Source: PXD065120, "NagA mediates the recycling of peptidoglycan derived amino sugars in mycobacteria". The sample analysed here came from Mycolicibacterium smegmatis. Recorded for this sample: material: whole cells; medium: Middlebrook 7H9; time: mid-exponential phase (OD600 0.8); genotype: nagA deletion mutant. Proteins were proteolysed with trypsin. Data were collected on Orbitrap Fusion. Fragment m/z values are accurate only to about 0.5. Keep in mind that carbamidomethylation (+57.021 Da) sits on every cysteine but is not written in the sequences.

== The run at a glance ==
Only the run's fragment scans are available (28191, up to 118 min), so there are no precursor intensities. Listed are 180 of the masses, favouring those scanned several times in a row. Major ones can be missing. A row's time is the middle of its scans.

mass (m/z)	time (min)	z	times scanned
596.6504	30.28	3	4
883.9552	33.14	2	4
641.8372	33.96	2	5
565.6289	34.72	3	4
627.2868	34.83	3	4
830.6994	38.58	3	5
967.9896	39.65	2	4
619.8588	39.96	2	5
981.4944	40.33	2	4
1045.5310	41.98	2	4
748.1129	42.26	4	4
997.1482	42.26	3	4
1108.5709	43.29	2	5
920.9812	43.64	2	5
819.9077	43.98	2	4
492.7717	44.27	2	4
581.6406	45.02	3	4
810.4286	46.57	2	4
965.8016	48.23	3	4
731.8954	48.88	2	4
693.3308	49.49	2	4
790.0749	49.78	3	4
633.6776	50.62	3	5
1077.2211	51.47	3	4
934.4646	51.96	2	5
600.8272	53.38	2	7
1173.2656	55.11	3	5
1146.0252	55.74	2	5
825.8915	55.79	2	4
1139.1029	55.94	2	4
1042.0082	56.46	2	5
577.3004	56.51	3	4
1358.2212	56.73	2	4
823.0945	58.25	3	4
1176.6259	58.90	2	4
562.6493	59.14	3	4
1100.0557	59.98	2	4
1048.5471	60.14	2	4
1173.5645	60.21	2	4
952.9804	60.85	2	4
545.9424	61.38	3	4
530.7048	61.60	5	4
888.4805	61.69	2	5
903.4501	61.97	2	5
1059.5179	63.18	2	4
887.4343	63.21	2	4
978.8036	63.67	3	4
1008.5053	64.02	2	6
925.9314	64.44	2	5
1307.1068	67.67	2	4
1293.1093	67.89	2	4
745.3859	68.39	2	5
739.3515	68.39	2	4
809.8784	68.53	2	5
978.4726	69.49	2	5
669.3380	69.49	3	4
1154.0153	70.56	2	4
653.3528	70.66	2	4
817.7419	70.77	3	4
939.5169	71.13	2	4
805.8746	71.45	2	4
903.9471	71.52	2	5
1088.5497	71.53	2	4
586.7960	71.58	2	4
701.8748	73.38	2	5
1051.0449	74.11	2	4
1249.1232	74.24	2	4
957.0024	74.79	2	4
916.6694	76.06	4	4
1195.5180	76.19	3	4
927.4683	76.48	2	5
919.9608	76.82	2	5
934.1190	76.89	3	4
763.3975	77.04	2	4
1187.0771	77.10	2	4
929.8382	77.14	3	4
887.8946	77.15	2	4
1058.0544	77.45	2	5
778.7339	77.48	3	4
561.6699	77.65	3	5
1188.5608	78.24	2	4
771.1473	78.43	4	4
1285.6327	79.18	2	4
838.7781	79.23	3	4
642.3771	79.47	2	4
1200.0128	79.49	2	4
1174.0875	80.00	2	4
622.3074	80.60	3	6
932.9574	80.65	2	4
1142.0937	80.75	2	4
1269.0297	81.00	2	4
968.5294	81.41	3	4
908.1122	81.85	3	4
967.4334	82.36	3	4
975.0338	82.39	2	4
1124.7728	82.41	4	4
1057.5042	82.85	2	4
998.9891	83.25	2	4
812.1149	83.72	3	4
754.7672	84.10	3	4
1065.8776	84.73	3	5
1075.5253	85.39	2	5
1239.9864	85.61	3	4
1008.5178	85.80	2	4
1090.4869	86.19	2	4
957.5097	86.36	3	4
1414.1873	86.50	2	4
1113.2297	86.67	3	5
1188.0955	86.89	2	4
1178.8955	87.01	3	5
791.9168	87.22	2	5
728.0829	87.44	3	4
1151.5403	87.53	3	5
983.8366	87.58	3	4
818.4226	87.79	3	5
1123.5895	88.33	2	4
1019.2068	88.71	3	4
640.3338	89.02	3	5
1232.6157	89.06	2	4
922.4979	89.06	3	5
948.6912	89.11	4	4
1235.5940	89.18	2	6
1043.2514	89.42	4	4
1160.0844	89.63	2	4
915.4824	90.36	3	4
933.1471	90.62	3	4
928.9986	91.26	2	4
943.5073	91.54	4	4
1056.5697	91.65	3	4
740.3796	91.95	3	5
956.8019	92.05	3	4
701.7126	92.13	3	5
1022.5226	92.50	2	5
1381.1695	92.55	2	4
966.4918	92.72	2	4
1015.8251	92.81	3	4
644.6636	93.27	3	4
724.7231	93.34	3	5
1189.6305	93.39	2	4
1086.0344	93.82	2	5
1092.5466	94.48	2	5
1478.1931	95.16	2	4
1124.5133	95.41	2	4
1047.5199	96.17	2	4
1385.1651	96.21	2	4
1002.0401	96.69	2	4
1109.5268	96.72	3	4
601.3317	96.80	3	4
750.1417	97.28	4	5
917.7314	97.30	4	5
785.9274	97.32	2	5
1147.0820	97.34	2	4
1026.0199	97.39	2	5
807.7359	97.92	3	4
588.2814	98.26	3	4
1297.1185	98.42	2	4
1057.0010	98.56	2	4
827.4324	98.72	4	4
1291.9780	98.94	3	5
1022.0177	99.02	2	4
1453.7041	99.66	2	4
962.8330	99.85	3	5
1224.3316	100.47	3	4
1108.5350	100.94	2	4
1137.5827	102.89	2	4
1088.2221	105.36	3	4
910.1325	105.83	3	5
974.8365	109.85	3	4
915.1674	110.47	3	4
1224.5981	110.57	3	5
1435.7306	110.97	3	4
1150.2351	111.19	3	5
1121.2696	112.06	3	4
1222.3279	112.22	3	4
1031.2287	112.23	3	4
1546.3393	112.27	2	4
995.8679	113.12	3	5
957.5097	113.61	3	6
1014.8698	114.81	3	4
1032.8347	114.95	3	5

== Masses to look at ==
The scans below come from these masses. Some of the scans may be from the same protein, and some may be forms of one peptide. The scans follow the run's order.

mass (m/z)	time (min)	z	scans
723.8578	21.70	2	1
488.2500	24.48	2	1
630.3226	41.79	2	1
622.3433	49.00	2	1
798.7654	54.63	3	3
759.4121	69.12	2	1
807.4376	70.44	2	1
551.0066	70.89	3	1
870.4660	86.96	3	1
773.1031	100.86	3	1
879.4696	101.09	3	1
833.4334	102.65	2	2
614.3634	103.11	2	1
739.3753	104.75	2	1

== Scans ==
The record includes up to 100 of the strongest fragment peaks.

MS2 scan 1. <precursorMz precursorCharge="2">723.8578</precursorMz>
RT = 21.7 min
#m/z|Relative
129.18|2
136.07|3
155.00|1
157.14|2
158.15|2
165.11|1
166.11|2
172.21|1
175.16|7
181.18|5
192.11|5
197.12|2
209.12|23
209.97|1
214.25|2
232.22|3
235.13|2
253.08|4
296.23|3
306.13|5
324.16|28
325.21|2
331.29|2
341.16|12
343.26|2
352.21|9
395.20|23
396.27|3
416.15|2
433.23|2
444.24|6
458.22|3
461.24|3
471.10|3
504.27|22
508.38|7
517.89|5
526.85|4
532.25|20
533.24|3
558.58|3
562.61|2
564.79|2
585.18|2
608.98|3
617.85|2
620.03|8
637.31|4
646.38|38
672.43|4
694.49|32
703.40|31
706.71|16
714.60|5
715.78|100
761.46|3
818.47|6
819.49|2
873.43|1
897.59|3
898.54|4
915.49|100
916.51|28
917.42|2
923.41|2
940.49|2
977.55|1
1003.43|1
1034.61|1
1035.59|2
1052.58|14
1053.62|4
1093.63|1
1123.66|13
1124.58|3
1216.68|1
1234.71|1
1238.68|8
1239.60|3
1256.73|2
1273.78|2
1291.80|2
Call: AHDAHPGTSELVGR
Match confidence: 0.99
Assignments: 157.14 y1-H2O; 175.16 y1; 181.18 a2; 192.11 b2-NH3; 209.12 b2; 214.25 y2-H2O; 232.22 y2; 296.23 a3; 306.13 b3-H2O; 324.16 b3; 331.29 y3; 395.20 b4; 396.27 b4 13C; 444.24 y4; 458.22 y9 2+; 504.27 a5; 526.85 y10 2+; 532.25 b5; 533.24 b5 13C; 620.03 y12 2+; 715.78 prec-NH3 2+; 761.46 y7; 818.47 y8; 819.49 y8 13C; 897.59 y9-H2O; 898.54 y9-NH3; 915.49 y9; 916.51 y9 13C; 1003.43 b10; 1035.59 y10-NH3; 1052.58 y10; 1053.62 y10 13C; 1123.66 y11; 1124.58 y11 13C; 1238.68 y12; 1239.60 y12 13C

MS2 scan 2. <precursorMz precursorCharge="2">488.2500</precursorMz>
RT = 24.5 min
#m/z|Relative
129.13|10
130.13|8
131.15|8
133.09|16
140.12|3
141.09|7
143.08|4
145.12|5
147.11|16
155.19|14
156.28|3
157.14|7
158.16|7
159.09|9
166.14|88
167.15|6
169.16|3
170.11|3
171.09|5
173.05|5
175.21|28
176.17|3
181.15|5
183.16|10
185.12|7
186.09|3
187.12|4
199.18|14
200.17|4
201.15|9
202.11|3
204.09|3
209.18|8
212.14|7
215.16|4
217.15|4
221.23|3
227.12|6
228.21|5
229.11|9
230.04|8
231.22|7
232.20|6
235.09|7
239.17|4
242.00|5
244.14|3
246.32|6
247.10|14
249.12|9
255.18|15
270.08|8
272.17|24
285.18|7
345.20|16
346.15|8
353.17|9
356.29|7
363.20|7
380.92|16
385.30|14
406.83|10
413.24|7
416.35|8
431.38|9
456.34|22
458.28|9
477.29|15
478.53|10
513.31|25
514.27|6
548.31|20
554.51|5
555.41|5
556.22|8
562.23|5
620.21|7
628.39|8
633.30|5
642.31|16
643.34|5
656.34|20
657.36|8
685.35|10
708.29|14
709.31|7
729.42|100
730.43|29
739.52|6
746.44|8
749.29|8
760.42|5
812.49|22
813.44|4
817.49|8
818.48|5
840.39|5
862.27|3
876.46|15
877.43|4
Call: VM[Oxidation]SEQLPR
Match confidence: 0.99
Assignments: 157.14 y1-H2O; 175.21 y1; 229.11 b2-H2O; 247.10 b2; 255.18 y2-NH3; 272.17 y2; 385.30 y3; 513.31 y4; 514.27 y4 13C; 642.31 y5; 643.34 y5 13C; 729.42 y6; 730.43 y6 13C; 876.46 y7; 877.43 y7 13C

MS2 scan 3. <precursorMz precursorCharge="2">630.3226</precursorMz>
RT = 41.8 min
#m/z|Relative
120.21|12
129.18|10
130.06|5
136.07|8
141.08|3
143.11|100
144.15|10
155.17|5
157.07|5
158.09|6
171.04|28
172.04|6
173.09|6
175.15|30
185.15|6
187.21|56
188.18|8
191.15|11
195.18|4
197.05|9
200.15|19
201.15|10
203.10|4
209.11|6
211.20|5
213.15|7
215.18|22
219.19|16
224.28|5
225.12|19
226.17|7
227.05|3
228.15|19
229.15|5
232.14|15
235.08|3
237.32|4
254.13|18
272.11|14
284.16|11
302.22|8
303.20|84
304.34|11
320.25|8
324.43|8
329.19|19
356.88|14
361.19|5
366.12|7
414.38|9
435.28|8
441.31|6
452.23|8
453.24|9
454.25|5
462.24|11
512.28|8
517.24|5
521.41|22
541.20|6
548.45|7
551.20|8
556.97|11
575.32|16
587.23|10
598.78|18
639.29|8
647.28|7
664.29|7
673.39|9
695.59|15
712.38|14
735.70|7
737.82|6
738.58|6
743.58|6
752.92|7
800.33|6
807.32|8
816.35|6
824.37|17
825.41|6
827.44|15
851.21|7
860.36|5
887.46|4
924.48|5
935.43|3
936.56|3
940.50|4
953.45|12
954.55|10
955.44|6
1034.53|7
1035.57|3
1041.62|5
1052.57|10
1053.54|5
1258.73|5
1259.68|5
Call: FATLDHLTEGR
Match confidence: 0.99
Assignments: 157.07 y1-H2O; 158.09 y1-NH3; 175.15 y1; 191.15 a2; 215.18 y2-NH3; 219.19 b2; 232.14 y2; 302.22 b3-H2O; 303.20 b3-NH3; 320.25 b3; 356.88 y6 2+; 361.19 y3; 414.38 y7 2+; 462.24 y4; 521.41 y9 2+; 556.97 y10 2+; 575.32 y5; 712.38 y6; 827.44 y7; 940.50 y8; 1041.62 y9

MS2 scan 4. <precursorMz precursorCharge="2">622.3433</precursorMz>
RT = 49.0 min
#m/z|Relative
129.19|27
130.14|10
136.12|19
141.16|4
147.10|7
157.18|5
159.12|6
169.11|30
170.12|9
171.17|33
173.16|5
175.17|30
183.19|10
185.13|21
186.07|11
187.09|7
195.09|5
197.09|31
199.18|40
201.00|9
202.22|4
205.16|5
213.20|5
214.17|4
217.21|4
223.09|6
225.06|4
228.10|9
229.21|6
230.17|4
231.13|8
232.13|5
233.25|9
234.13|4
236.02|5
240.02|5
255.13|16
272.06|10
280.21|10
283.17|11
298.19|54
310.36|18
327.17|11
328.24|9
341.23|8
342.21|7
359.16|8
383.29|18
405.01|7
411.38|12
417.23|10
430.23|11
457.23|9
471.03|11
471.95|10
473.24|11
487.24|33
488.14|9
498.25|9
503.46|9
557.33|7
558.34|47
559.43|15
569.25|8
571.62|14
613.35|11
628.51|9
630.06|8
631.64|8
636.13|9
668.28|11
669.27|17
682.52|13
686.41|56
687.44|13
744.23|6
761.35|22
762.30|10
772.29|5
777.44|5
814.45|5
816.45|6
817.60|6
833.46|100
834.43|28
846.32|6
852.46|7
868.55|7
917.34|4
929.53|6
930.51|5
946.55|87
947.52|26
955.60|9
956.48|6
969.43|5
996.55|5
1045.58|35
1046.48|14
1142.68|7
Call: TPVLFQAGASPR
Match confidence: 0.99
Assignments: 157.18 y1-H2O; 171.17 a2; 175.17 y1; 199.18 b2; 272.06 y2; 280.21 b3-H2O; 298.19 b3; 341.23 y3-H2O; 359.16 y3; 383.29 a4; 411.38 b4; 417.23 y8 2+; 430.23 y4; 487.24 y5; 488.14 y5 13C; 558.34 y6 or b5; 613.35 prec-H2O 2+; 686.41 y7; 687.44 y7 13C; 814.45 b8; 816.45 y8-NH3; 833.46 y8; 834.43 y8 13C; 868.55 b9-NH3; 929.53 y9-NH3; 946.55 y9; 947.52 y9 13C; 955.60 b10-NH3; 956.48 b10-NH3 13C; 1045.58 y10; 1046.48 y10 13C; 1142.68 y11

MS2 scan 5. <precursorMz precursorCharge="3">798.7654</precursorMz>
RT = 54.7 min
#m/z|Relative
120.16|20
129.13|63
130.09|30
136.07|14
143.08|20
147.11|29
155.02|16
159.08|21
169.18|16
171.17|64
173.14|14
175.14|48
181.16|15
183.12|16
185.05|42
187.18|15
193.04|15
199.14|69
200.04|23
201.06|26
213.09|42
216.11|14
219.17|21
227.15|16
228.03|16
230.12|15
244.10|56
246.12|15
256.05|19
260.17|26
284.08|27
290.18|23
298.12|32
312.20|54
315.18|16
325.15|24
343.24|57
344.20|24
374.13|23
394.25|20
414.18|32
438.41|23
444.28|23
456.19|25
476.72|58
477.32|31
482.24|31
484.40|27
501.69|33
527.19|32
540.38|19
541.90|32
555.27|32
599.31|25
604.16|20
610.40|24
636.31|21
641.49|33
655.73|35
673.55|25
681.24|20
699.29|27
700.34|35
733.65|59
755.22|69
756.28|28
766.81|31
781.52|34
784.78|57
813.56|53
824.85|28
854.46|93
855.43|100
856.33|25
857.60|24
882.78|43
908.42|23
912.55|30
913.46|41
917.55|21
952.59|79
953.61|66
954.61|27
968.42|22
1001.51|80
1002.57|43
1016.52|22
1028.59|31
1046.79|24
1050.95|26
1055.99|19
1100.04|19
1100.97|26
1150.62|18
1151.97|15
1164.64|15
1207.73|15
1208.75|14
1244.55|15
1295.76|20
Call: FAAGHAEAVFVSGPTPDVVAKPVK
Match confidence: 0.99
Assignments: 120.16 imm. F; 129.13 y1-H2O; 147.11 y1; 201.06 b2-H2O; 219.17 b2; 246.12 y2; 290.18 b3; 343.24 y3; 456.19 a5; 555.27 b6; 641.49 y6; 755.22 b8; 756.28 b8 13C; 854.46 b9; 855.43 y8; 856.33 y8 13C; 952.59 y9; 1001.51 b10; 1002.57 b10 13C; 1150.62 y11; 1207.73 y12; 1208.75 y12 13C; 1244.55 b13

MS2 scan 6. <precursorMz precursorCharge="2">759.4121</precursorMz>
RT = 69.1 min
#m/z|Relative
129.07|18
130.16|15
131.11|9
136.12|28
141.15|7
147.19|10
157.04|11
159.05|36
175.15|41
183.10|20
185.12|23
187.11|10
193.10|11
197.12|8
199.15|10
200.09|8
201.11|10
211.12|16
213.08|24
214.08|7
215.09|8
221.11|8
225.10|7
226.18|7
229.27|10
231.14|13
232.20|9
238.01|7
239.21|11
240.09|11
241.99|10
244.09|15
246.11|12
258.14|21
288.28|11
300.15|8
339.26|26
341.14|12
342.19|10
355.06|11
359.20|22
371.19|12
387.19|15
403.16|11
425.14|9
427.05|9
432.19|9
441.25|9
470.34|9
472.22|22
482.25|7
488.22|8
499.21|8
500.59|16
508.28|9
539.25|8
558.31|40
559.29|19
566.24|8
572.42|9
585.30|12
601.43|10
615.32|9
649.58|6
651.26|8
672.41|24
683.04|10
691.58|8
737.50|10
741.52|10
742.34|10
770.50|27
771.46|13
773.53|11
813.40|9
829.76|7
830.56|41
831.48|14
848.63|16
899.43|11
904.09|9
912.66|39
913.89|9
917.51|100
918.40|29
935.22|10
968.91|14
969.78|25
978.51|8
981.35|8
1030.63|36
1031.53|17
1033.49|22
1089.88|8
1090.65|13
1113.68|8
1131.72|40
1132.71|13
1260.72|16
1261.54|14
Call: TGVETLSGTAELIAR
Match confidence: 0.99
Assignments: 141.15 b2-H2O; 159.05 b2; 175.15 y1; 240.09 b3-H2O; 246.11 y2; 258.14 b3; 359.20 y3 or a4; 387.19 b4; 470.34 b5-H2O; 472.22 y4; 488.22 b5; 601.43 y5 or b6; 672.41 y6; 773.53 y7; 830.56 y8; 831.48 y8 13C; 899.43 b10-H2O; 917.51 y9; 918.40 y9 13C; 1030.63 y10; 1031.53 y10 13C; 1113.68 y11-H2O; 1131.72 y11; 1132.71 y11 13C; 1260.72 y12; 1261.54 y12 13C

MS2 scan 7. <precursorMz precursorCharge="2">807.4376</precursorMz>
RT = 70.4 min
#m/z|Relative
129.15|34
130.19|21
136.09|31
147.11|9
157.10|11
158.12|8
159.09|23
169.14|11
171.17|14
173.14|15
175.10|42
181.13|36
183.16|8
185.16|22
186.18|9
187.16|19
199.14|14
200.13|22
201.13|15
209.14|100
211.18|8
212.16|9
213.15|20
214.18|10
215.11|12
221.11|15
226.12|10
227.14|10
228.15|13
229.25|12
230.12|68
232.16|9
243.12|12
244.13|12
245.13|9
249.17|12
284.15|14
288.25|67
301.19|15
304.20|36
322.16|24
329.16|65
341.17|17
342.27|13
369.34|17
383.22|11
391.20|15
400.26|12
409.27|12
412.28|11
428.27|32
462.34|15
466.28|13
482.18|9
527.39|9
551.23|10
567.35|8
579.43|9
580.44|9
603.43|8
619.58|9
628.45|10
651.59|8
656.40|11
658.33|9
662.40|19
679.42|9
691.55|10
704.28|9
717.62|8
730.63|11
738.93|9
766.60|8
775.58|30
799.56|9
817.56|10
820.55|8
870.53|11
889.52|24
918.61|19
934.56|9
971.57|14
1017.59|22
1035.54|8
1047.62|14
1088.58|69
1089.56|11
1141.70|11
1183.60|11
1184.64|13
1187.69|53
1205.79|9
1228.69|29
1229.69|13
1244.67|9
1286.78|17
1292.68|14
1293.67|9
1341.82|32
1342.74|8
Call: HAISGLTASM[Oxidation]LLDLR
Match confidence: 0.99
Assignments: 157.10 y1-H2O; 175.10 y1; 181.13 a2; 209.14 b2; 288.25 y2; 304.20 b3-H2O; 322.16 b3; 391.20 b4-H2O; 409.27 b4; 466.28 b5; 579.43 b6; 603.43 y11 2+; 662.40 b7-H2O; 738.93 y14 2+; 820.55 b9-H2O; 934.56 y8; 1017.59 y9-H2O; 1035.54 y9; 1205.79 y11; 1292.68 y12; 1293.67 y12 13C

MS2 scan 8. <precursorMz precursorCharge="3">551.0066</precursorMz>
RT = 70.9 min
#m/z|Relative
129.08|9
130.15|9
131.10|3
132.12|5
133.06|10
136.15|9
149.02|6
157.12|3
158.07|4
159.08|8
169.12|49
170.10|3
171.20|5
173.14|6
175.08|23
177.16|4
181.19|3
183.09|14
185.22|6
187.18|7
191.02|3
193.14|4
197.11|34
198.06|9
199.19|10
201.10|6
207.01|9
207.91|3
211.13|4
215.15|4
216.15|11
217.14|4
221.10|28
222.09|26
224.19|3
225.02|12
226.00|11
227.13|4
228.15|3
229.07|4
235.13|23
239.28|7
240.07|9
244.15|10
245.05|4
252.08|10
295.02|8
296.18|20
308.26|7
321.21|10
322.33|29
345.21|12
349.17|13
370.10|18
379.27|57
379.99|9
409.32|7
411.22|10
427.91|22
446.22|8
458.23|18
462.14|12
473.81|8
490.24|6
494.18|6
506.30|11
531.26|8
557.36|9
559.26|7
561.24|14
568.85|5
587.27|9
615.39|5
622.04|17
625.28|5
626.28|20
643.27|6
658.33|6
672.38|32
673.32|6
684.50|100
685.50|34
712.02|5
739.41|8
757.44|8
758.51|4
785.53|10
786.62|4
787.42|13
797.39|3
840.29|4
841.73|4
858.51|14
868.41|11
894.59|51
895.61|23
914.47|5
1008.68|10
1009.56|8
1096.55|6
Call: PVVLPHNPIPTVLVR
Match confidence: 0.99
Assignments: 157.12 y1-H2O; 158.07 y1-NH3; 169.12 a2; 175.08 y1; 197.11 b2; 296.18 b3; 322.33 b6 2+; 379.27 b7 2+; 409.32 b4; 427.91 b8 2+; 506.30 b5; 587.27 y5; 615.39 a6; 622.04 y11 2+; 684.50 y6; 685.50 y6 13C; 739.41 b7-H2O or b14 2+; 757.44 b7; 758.51 b7 13C; 894.59 y8; 895.61 y8 13C; 1008.68 y9; 1009.56 y9 13C

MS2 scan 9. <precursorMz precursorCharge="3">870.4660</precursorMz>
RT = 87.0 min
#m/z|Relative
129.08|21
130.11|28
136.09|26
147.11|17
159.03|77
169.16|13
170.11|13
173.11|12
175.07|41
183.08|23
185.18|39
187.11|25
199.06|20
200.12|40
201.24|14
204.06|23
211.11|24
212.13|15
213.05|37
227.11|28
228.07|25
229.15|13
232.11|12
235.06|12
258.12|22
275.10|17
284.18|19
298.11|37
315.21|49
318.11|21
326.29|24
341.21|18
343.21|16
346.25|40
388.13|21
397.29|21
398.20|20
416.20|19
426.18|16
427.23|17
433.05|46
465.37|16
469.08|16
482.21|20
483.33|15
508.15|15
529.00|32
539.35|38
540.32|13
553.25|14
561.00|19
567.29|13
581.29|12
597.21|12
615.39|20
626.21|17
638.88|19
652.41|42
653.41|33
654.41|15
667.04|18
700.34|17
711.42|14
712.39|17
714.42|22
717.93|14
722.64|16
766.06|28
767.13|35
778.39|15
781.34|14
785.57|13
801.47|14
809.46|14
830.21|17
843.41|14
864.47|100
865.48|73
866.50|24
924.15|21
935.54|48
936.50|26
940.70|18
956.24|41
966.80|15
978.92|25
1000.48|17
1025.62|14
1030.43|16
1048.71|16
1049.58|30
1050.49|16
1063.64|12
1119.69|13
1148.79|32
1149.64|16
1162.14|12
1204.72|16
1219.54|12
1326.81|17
Call: WQTLATEHLPEVGVLAPDLIGHGR
Match confidence: 0.99
Assignments: 159.03 imm. W; 175.07 y1; 185.18 y3 2+; 232.11 y2; 298.11 b2-NH3; 315.21 b2; 416.20 b3; 426.18 y4; 539.35 y5; 540.32 y5 13C; 652.41 y6; 781.34 b14 2+; 864.47 y8; 935.54 y9; 936.50 y9 13C; 1048.71 y10; 1204.72 y12

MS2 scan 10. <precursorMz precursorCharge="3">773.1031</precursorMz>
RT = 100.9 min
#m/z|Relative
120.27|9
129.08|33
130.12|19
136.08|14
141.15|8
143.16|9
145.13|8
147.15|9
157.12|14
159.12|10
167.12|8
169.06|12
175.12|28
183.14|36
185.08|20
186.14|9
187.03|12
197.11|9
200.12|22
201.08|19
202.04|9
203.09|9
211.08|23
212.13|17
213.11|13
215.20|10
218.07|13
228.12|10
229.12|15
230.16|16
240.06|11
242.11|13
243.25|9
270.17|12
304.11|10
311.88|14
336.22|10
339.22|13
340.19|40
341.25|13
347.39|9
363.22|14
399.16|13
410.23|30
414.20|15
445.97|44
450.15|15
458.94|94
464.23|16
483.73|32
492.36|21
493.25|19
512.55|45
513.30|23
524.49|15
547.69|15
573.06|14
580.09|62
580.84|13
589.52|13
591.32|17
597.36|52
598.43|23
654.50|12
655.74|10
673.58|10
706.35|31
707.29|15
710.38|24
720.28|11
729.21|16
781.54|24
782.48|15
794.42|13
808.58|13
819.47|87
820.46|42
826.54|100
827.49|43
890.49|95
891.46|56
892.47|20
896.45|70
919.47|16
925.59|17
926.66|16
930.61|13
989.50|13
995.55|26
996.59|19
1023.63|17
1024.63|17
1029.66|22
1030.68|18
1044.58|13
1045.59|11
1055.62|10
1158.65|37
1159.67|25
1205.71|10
Call: AVAHLVDLPLEVAVPSLTVM[Oxidation]AR
Match confidence: 0.99
Assignments: 143.16 a2; 157.12 y1-H2O; 175.12 y1; 197.11 y3 2+; 228.12 y2-H2O; 229.12 y2-NH3; 242.11 b3; 410.23 b8 2+; 445.97 y8 2+; 458.94 b9 2+; 492.36 y4 or b5; 580.09 b11 2+ or y11 2+; 591.32 b6; 706.35 y6 or b7; 819.47 b8; 820.46 b8 13C; 890.49 y8; 891.46 y8 13C; 989.50 y9; 1029.66 b10; 1030.68 b10 13C; 1158.65 b11

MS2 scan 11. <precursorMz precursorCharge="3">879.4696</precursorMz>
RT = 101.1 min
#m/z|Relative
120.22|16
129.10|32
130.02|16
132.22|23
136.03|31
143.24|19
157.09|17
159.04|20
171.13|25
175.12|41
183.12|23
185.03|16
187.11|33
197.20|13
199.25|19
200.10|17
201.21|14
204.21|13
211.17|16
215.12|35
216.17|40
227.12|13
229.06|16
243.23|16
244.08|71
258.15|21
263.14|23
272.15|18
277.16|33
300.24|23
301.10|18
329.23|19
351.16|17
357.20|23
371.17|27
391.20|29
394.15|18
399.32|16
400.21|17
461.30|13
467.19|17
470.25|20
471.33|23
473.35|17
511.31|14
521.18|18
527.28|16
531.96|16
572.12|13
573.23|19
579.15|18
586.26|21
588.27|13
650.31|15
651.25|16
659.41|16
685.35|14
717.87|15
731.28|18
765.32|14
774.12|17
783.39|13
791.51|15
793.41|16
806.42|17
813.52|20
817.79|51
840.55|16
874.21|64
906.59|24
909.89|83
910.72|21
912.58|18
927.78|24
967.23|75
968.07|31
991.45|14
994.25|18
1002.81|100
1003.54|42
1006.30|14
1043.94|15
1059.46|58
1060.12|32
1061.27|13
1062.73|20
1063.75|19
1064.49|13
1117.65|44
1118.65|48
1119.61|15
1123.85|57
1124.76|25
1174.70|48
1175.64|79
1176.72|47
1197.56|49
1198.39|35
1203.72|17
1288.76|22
Call: GWFELADAITAAGRDPQTHVVILR
Match confidence: 0.99
Assignments: 120.22 imm. F; 157.09 y1-H2O; 159.04 imm. W; 175.12 y1; 216.17 a2; 244.08 b2; 391.20 b3; 531.96 y9 2+; 817.79 y15 2+; 874.21 y16 2+; 909.89 y17 2+; 967.23 y18 2+; 1002.81 y19 2+; 1003.54 b9; 1059.46 y20 2+; 1060.12 b20-H2O 2+; 1062.73 y9; 1118.65 b21 2+; 1123.85 y21 2+; 1175.64 b11; 1176.72 b11 13C; 1197.56 y22 2+

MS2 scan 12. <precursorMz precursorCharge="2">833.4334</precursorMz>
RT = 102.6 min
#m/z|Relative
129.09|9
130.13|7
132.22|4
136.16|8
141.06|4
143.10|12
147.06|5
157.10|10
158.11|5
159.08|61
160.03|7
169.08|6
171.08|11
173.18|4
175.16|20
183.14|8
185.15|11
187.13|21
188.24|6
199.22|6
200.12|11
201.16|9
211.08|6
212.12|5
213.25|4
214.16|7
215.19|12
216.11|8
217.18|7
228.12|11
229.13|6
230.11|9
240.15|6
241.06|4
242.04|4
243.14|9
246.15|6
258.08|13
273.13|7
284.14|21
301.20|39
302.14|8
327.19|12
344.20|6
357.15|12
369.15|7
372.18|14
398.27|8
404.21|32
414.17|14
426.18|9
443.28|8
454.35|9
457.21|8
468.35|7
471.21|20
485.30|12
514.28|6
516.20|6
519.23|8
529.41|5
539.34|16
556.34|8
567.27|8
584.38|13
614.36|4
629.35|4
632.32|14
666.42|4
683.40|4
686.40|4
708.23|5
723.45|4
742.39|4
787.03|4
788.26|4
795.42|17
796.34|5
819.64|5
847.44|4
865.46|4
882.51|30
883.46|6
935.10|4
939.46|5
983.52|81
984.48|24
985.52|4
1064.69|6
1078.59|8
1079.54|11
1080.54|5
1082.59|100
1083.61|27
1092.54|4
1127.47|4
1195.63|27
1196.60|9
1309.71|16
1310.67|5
Call: VAWNIVTSYLDSAAR
Match confidence: 0.99
Assignments: 136.16 imm. Y; 143.10 a2; 157.10 y1-H2O; 159.08 imm. W; 171.08 b2; 175.16 y1; 228.12 y2-H2O; 246.15 y2; 357.15 b3; 398.27 y7 2+; 404.21 y4; 443.28 a4; 454.35 b4-NH3; 471.21 b4; 519.23 y5; 556.34 a5; 567.27 b5-NH3; 584.38 b5; 614.36 y6-H2O; 632.32 y6; 666.42 b6-NH3; 683.40 b6; 795.42 y7; 796.34 y7 13C; 865.46 y8-NH3; 882.51 y8; 883.46 y8 13C; 983.52 y9; 984.48 y9 13C; 1082.59 y10; 1083.61 y10 13C; 1195.63 y11; 1196.60 y11 13C; 1309.71 y12; 1310.67 y12 13C

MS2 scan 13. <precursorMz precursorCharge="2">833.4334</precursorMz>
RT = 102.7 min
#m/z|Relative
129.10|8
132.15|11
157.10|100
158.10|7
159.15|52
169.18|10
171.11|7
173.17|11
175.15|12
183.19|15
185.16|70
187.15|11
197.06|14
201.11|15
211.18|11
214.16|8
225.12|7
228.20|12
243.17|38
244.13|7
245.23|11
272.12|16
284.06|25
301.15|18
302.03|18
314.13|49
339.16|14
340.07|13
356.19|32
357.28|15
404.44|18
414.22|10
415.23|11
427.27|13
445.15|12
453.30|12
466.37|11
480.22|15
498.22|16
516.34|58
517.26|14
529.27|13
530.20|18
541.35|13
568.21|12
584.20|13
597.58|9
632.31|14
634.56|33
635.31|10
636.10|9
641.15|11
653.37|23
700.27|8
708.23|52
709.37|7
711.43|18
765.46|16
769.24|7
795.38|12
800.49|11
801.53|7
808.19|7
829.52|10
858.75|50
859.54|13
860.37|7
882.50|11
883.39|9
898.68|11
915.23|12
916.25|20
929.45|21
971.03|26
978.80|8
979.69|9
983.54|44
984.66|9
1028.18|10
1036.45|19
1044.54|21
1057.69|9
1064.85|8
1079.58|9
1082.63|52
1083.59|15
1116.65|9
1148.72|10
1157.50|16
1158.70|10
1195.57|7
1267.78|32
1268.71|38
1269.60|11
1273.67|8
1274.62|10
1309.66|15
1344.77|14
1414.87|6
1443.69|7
Same precursor as scan 12 and at about the same time. Recurring here: scan 12's y4, y6, y7, y8, y9, y10, y11 and y12.
Call: VAWNIVTSYLDSAAR
Match confidence: 0.90
Assignments: 157.10 y1-H2O; 159.15 imm. W; 171.11 b2; 175.15 y1; 228.20 y2-H2O; 339.16 b3-H2O; 404.44 y4; 453.30 b4-H2O; 584.20 b5; 632.31 y6; 795.38 y7; 882.50 y8; 983.54 y9; 984.66 y9 13C; 1082.63 y10; 1083.59 y10 13C; 1195.57 y11; 1309.66 y12

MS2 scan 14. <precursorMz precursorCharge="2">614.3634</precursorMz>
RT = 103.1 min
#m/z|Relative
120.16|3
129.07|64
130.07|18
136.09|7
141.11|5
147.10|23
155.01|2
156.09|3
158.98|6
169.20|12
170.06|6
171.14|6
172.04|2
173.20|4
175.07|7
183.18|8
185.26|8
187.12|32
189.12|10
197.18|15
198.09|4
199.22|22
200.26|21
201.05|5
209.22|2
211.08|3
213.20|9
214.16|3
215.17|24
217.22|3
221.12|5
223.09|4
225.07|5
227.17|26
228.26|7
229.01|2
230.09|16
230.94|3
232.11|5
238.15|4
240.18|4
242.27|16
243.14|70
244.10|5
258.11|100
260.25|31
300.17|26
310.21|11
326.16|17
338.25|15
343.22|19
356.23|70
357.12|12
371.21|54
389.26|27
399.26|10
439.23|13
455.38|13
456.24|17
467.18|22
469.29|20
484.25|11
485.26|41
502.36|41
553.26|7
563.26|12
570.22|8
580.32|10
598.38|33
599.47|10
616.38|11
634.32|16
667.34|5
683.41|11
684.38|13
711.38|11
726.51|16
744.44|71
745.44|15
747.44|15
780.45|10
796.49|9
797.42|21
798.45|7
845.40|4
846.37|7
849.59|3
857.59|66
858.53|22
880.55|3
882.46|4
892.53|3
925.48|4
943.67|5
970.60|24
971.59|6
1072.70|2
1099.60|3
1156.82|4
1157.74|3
Call: AGELLEILELK
Match confidence: 0.99
Assignments: 129.07 b2; 147.10 y1; 230.09 a3; 240.18 b3-H2O; 242.27 y2-H2O; 243.14 y2-NH3; 258.11 b3; 260.25 y2; 343.22 a4; 371.21 b4; 389.26 y3; 484.25 b5; 502.36 y4; 598.38 y5-NH3; 599.47 y5-NH3 13C; 726.51 b7 or y6-H2O; 744.44 y6; 745.44 y6 13C; 857.59 y7; 858.53 y7 13C; 970.60 y8; 971.59 y8 13C; 1099.60 y9; 1156.82 y10; 1157.74 y10 13C

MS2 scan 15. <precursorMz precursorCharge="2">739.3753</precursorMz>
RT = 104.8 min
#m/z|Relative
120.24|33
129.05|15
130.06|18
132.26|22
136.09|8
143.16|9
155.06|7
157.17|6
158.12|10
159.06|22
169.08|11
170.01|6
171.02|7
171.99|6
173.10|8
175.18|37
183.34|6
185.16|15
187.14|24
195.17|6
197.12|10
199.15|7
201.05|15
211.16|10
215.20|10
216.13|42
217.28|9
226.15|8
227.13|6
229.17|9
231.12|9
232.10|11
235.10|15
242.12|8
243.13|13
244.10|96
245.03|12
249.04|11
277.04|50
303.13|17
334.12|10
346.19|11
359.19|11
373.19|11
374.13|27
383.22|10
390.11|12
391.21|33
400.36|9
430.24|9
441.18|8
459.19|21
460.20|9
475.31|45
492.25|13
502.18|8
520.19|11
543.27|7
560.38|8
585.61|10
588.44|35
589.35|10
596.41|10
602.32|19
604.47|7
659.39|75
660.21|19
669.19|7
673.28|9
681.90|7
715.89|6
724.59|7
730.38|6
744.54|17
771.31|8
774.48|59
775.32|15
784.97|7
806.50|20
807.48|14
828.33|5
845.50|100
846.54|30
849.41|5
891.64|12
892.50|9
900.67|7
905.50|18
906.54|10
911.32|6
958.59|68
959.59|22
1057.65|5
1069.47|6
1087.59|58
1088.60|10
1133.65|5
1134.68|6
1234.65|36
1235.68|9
Against scan 11, the neutral mass is about 1158.65 Da lighter. Recurring here: that scan's b2, b3 and y1.
Call: GWFELADAITAAGR
Match confidence: 0.99
Assignments: 120.24 imm. F; 157.17 y1-H2O; 158.12 y1-NH3; 159.06 imm. W; 175.18 y1; 215.20 y2-NH3; 216.13 a2; 226.15 b2-H2O; 232.10 y2; 244.10 b2; 303.13 y3; 373.19 b3-H2O; 374.13 y4; 391.21 b3; 475.31 y5; 492.25 a4; 502.18 b4-H2O; 520.19 b4; 588.44 y6; 589.35 y6 13C; 659.39 y7; 660.21 y7 13C; 730.38 prec-H2O 2+; 774.48 y8; 775.32 y8 13C; 845.50 y9; 846.54 y9 13C; 958.59 y10; 959.59 y10 13C; 1087.59 y11; 1088.60 y11 13C; 1234.65 y12; 1235.68 y12 13C

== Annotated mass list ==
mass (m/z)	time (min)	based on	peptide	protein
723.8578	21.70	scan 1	AHDAHPGTSELVGR	2,5-dioxovalerate dehydrogenase (A0R5B7)
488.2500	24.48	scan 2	VM[Oxidation]SEQLPR	Short-chain dehydrogenase/reductase SDR (A0QTZ4)
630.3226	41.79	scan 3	FATLDHLTEGR	Xenobiotic compound monooxygenase, DszA family (I7FA90)
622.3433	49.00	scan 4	TPVLFQAGASPR	Xenobiotic compound monooxygenase, DszA family (I7FA90)
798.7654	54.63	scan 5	FAAGHAEAVFVSGPTPDVVAKPVK	Xenobiotic compound monooxygenase, DszA family (I7FA90)
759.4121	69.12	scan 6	TGVETLSGTAELIAR	2,5-dioxovalerate dehydrogenase (A0R5B7)
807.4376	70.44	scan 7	HAISGLTASM[Oxidation]LLDLR	Short-chain dehydrogenase/reductase SDR (A0QTZ4)
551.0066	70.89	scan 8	PVVLPHNPIPTVLVR	lipV
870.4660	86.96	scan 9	WQTLATEHLPEVGVLAPDLIGHGR	lipV
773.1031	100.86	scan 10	AVAHLVDLPLEVAVPSLTVM[Oxidation]AR	Short-chain dehydrogenase/reductase SDR (A0QTZ4)
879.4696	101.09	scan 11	GWFELADAITAAGRDPQTHVVILR	echA20
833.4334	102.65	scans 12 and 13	VAWNIVTSYLDSAAR	Xenobiotic compound monooxygenase, DszA family (I7FA90)
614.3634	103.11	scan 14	AGELLEILELK	2,5-dioxovalerate dehydrogenase (A0R5B7)
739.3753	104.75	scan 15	GWFELADAITAAGR	echA20

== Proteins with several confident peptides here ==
- Scans 1, 6 and 14: 3 peptides of 2,5-dioxovalerate dehydrogenase (MSMEG_6134, A0R5B7). These scans cover residues 192-205, 353-367 and 441-451 of its 532 residues.
- Scans 2, 7 and 10: 3 peptides of Short-chain dehydrogenase/reductase SDR (MSMEG_2019, A0QTZ4). These scans cover residues 124-131, 158-172 and 219-240 of its 248 residues.
- Scans 3, 4, 5, 12 and 13: 4 peptides of Xenobiotic compound monooxygenase, DszA family (MSMEI_1999, I7FA90). These scans cover residues 118-143, 220-231 and 235-258 of its 454 residues.
- Scans 8 and 9: 2 peptides of Hydrolase, alpha/beta fold LipV (lipV, I7FA07). These scans cover residues 32-55 and 190-204 of its 257 residues.
- Scans 11 and 15: 2 peptides of Enoyl-CoA hydratase/isomerase (echA20, I7FTS8). These scans cover residues 29-52 of its 251 residues.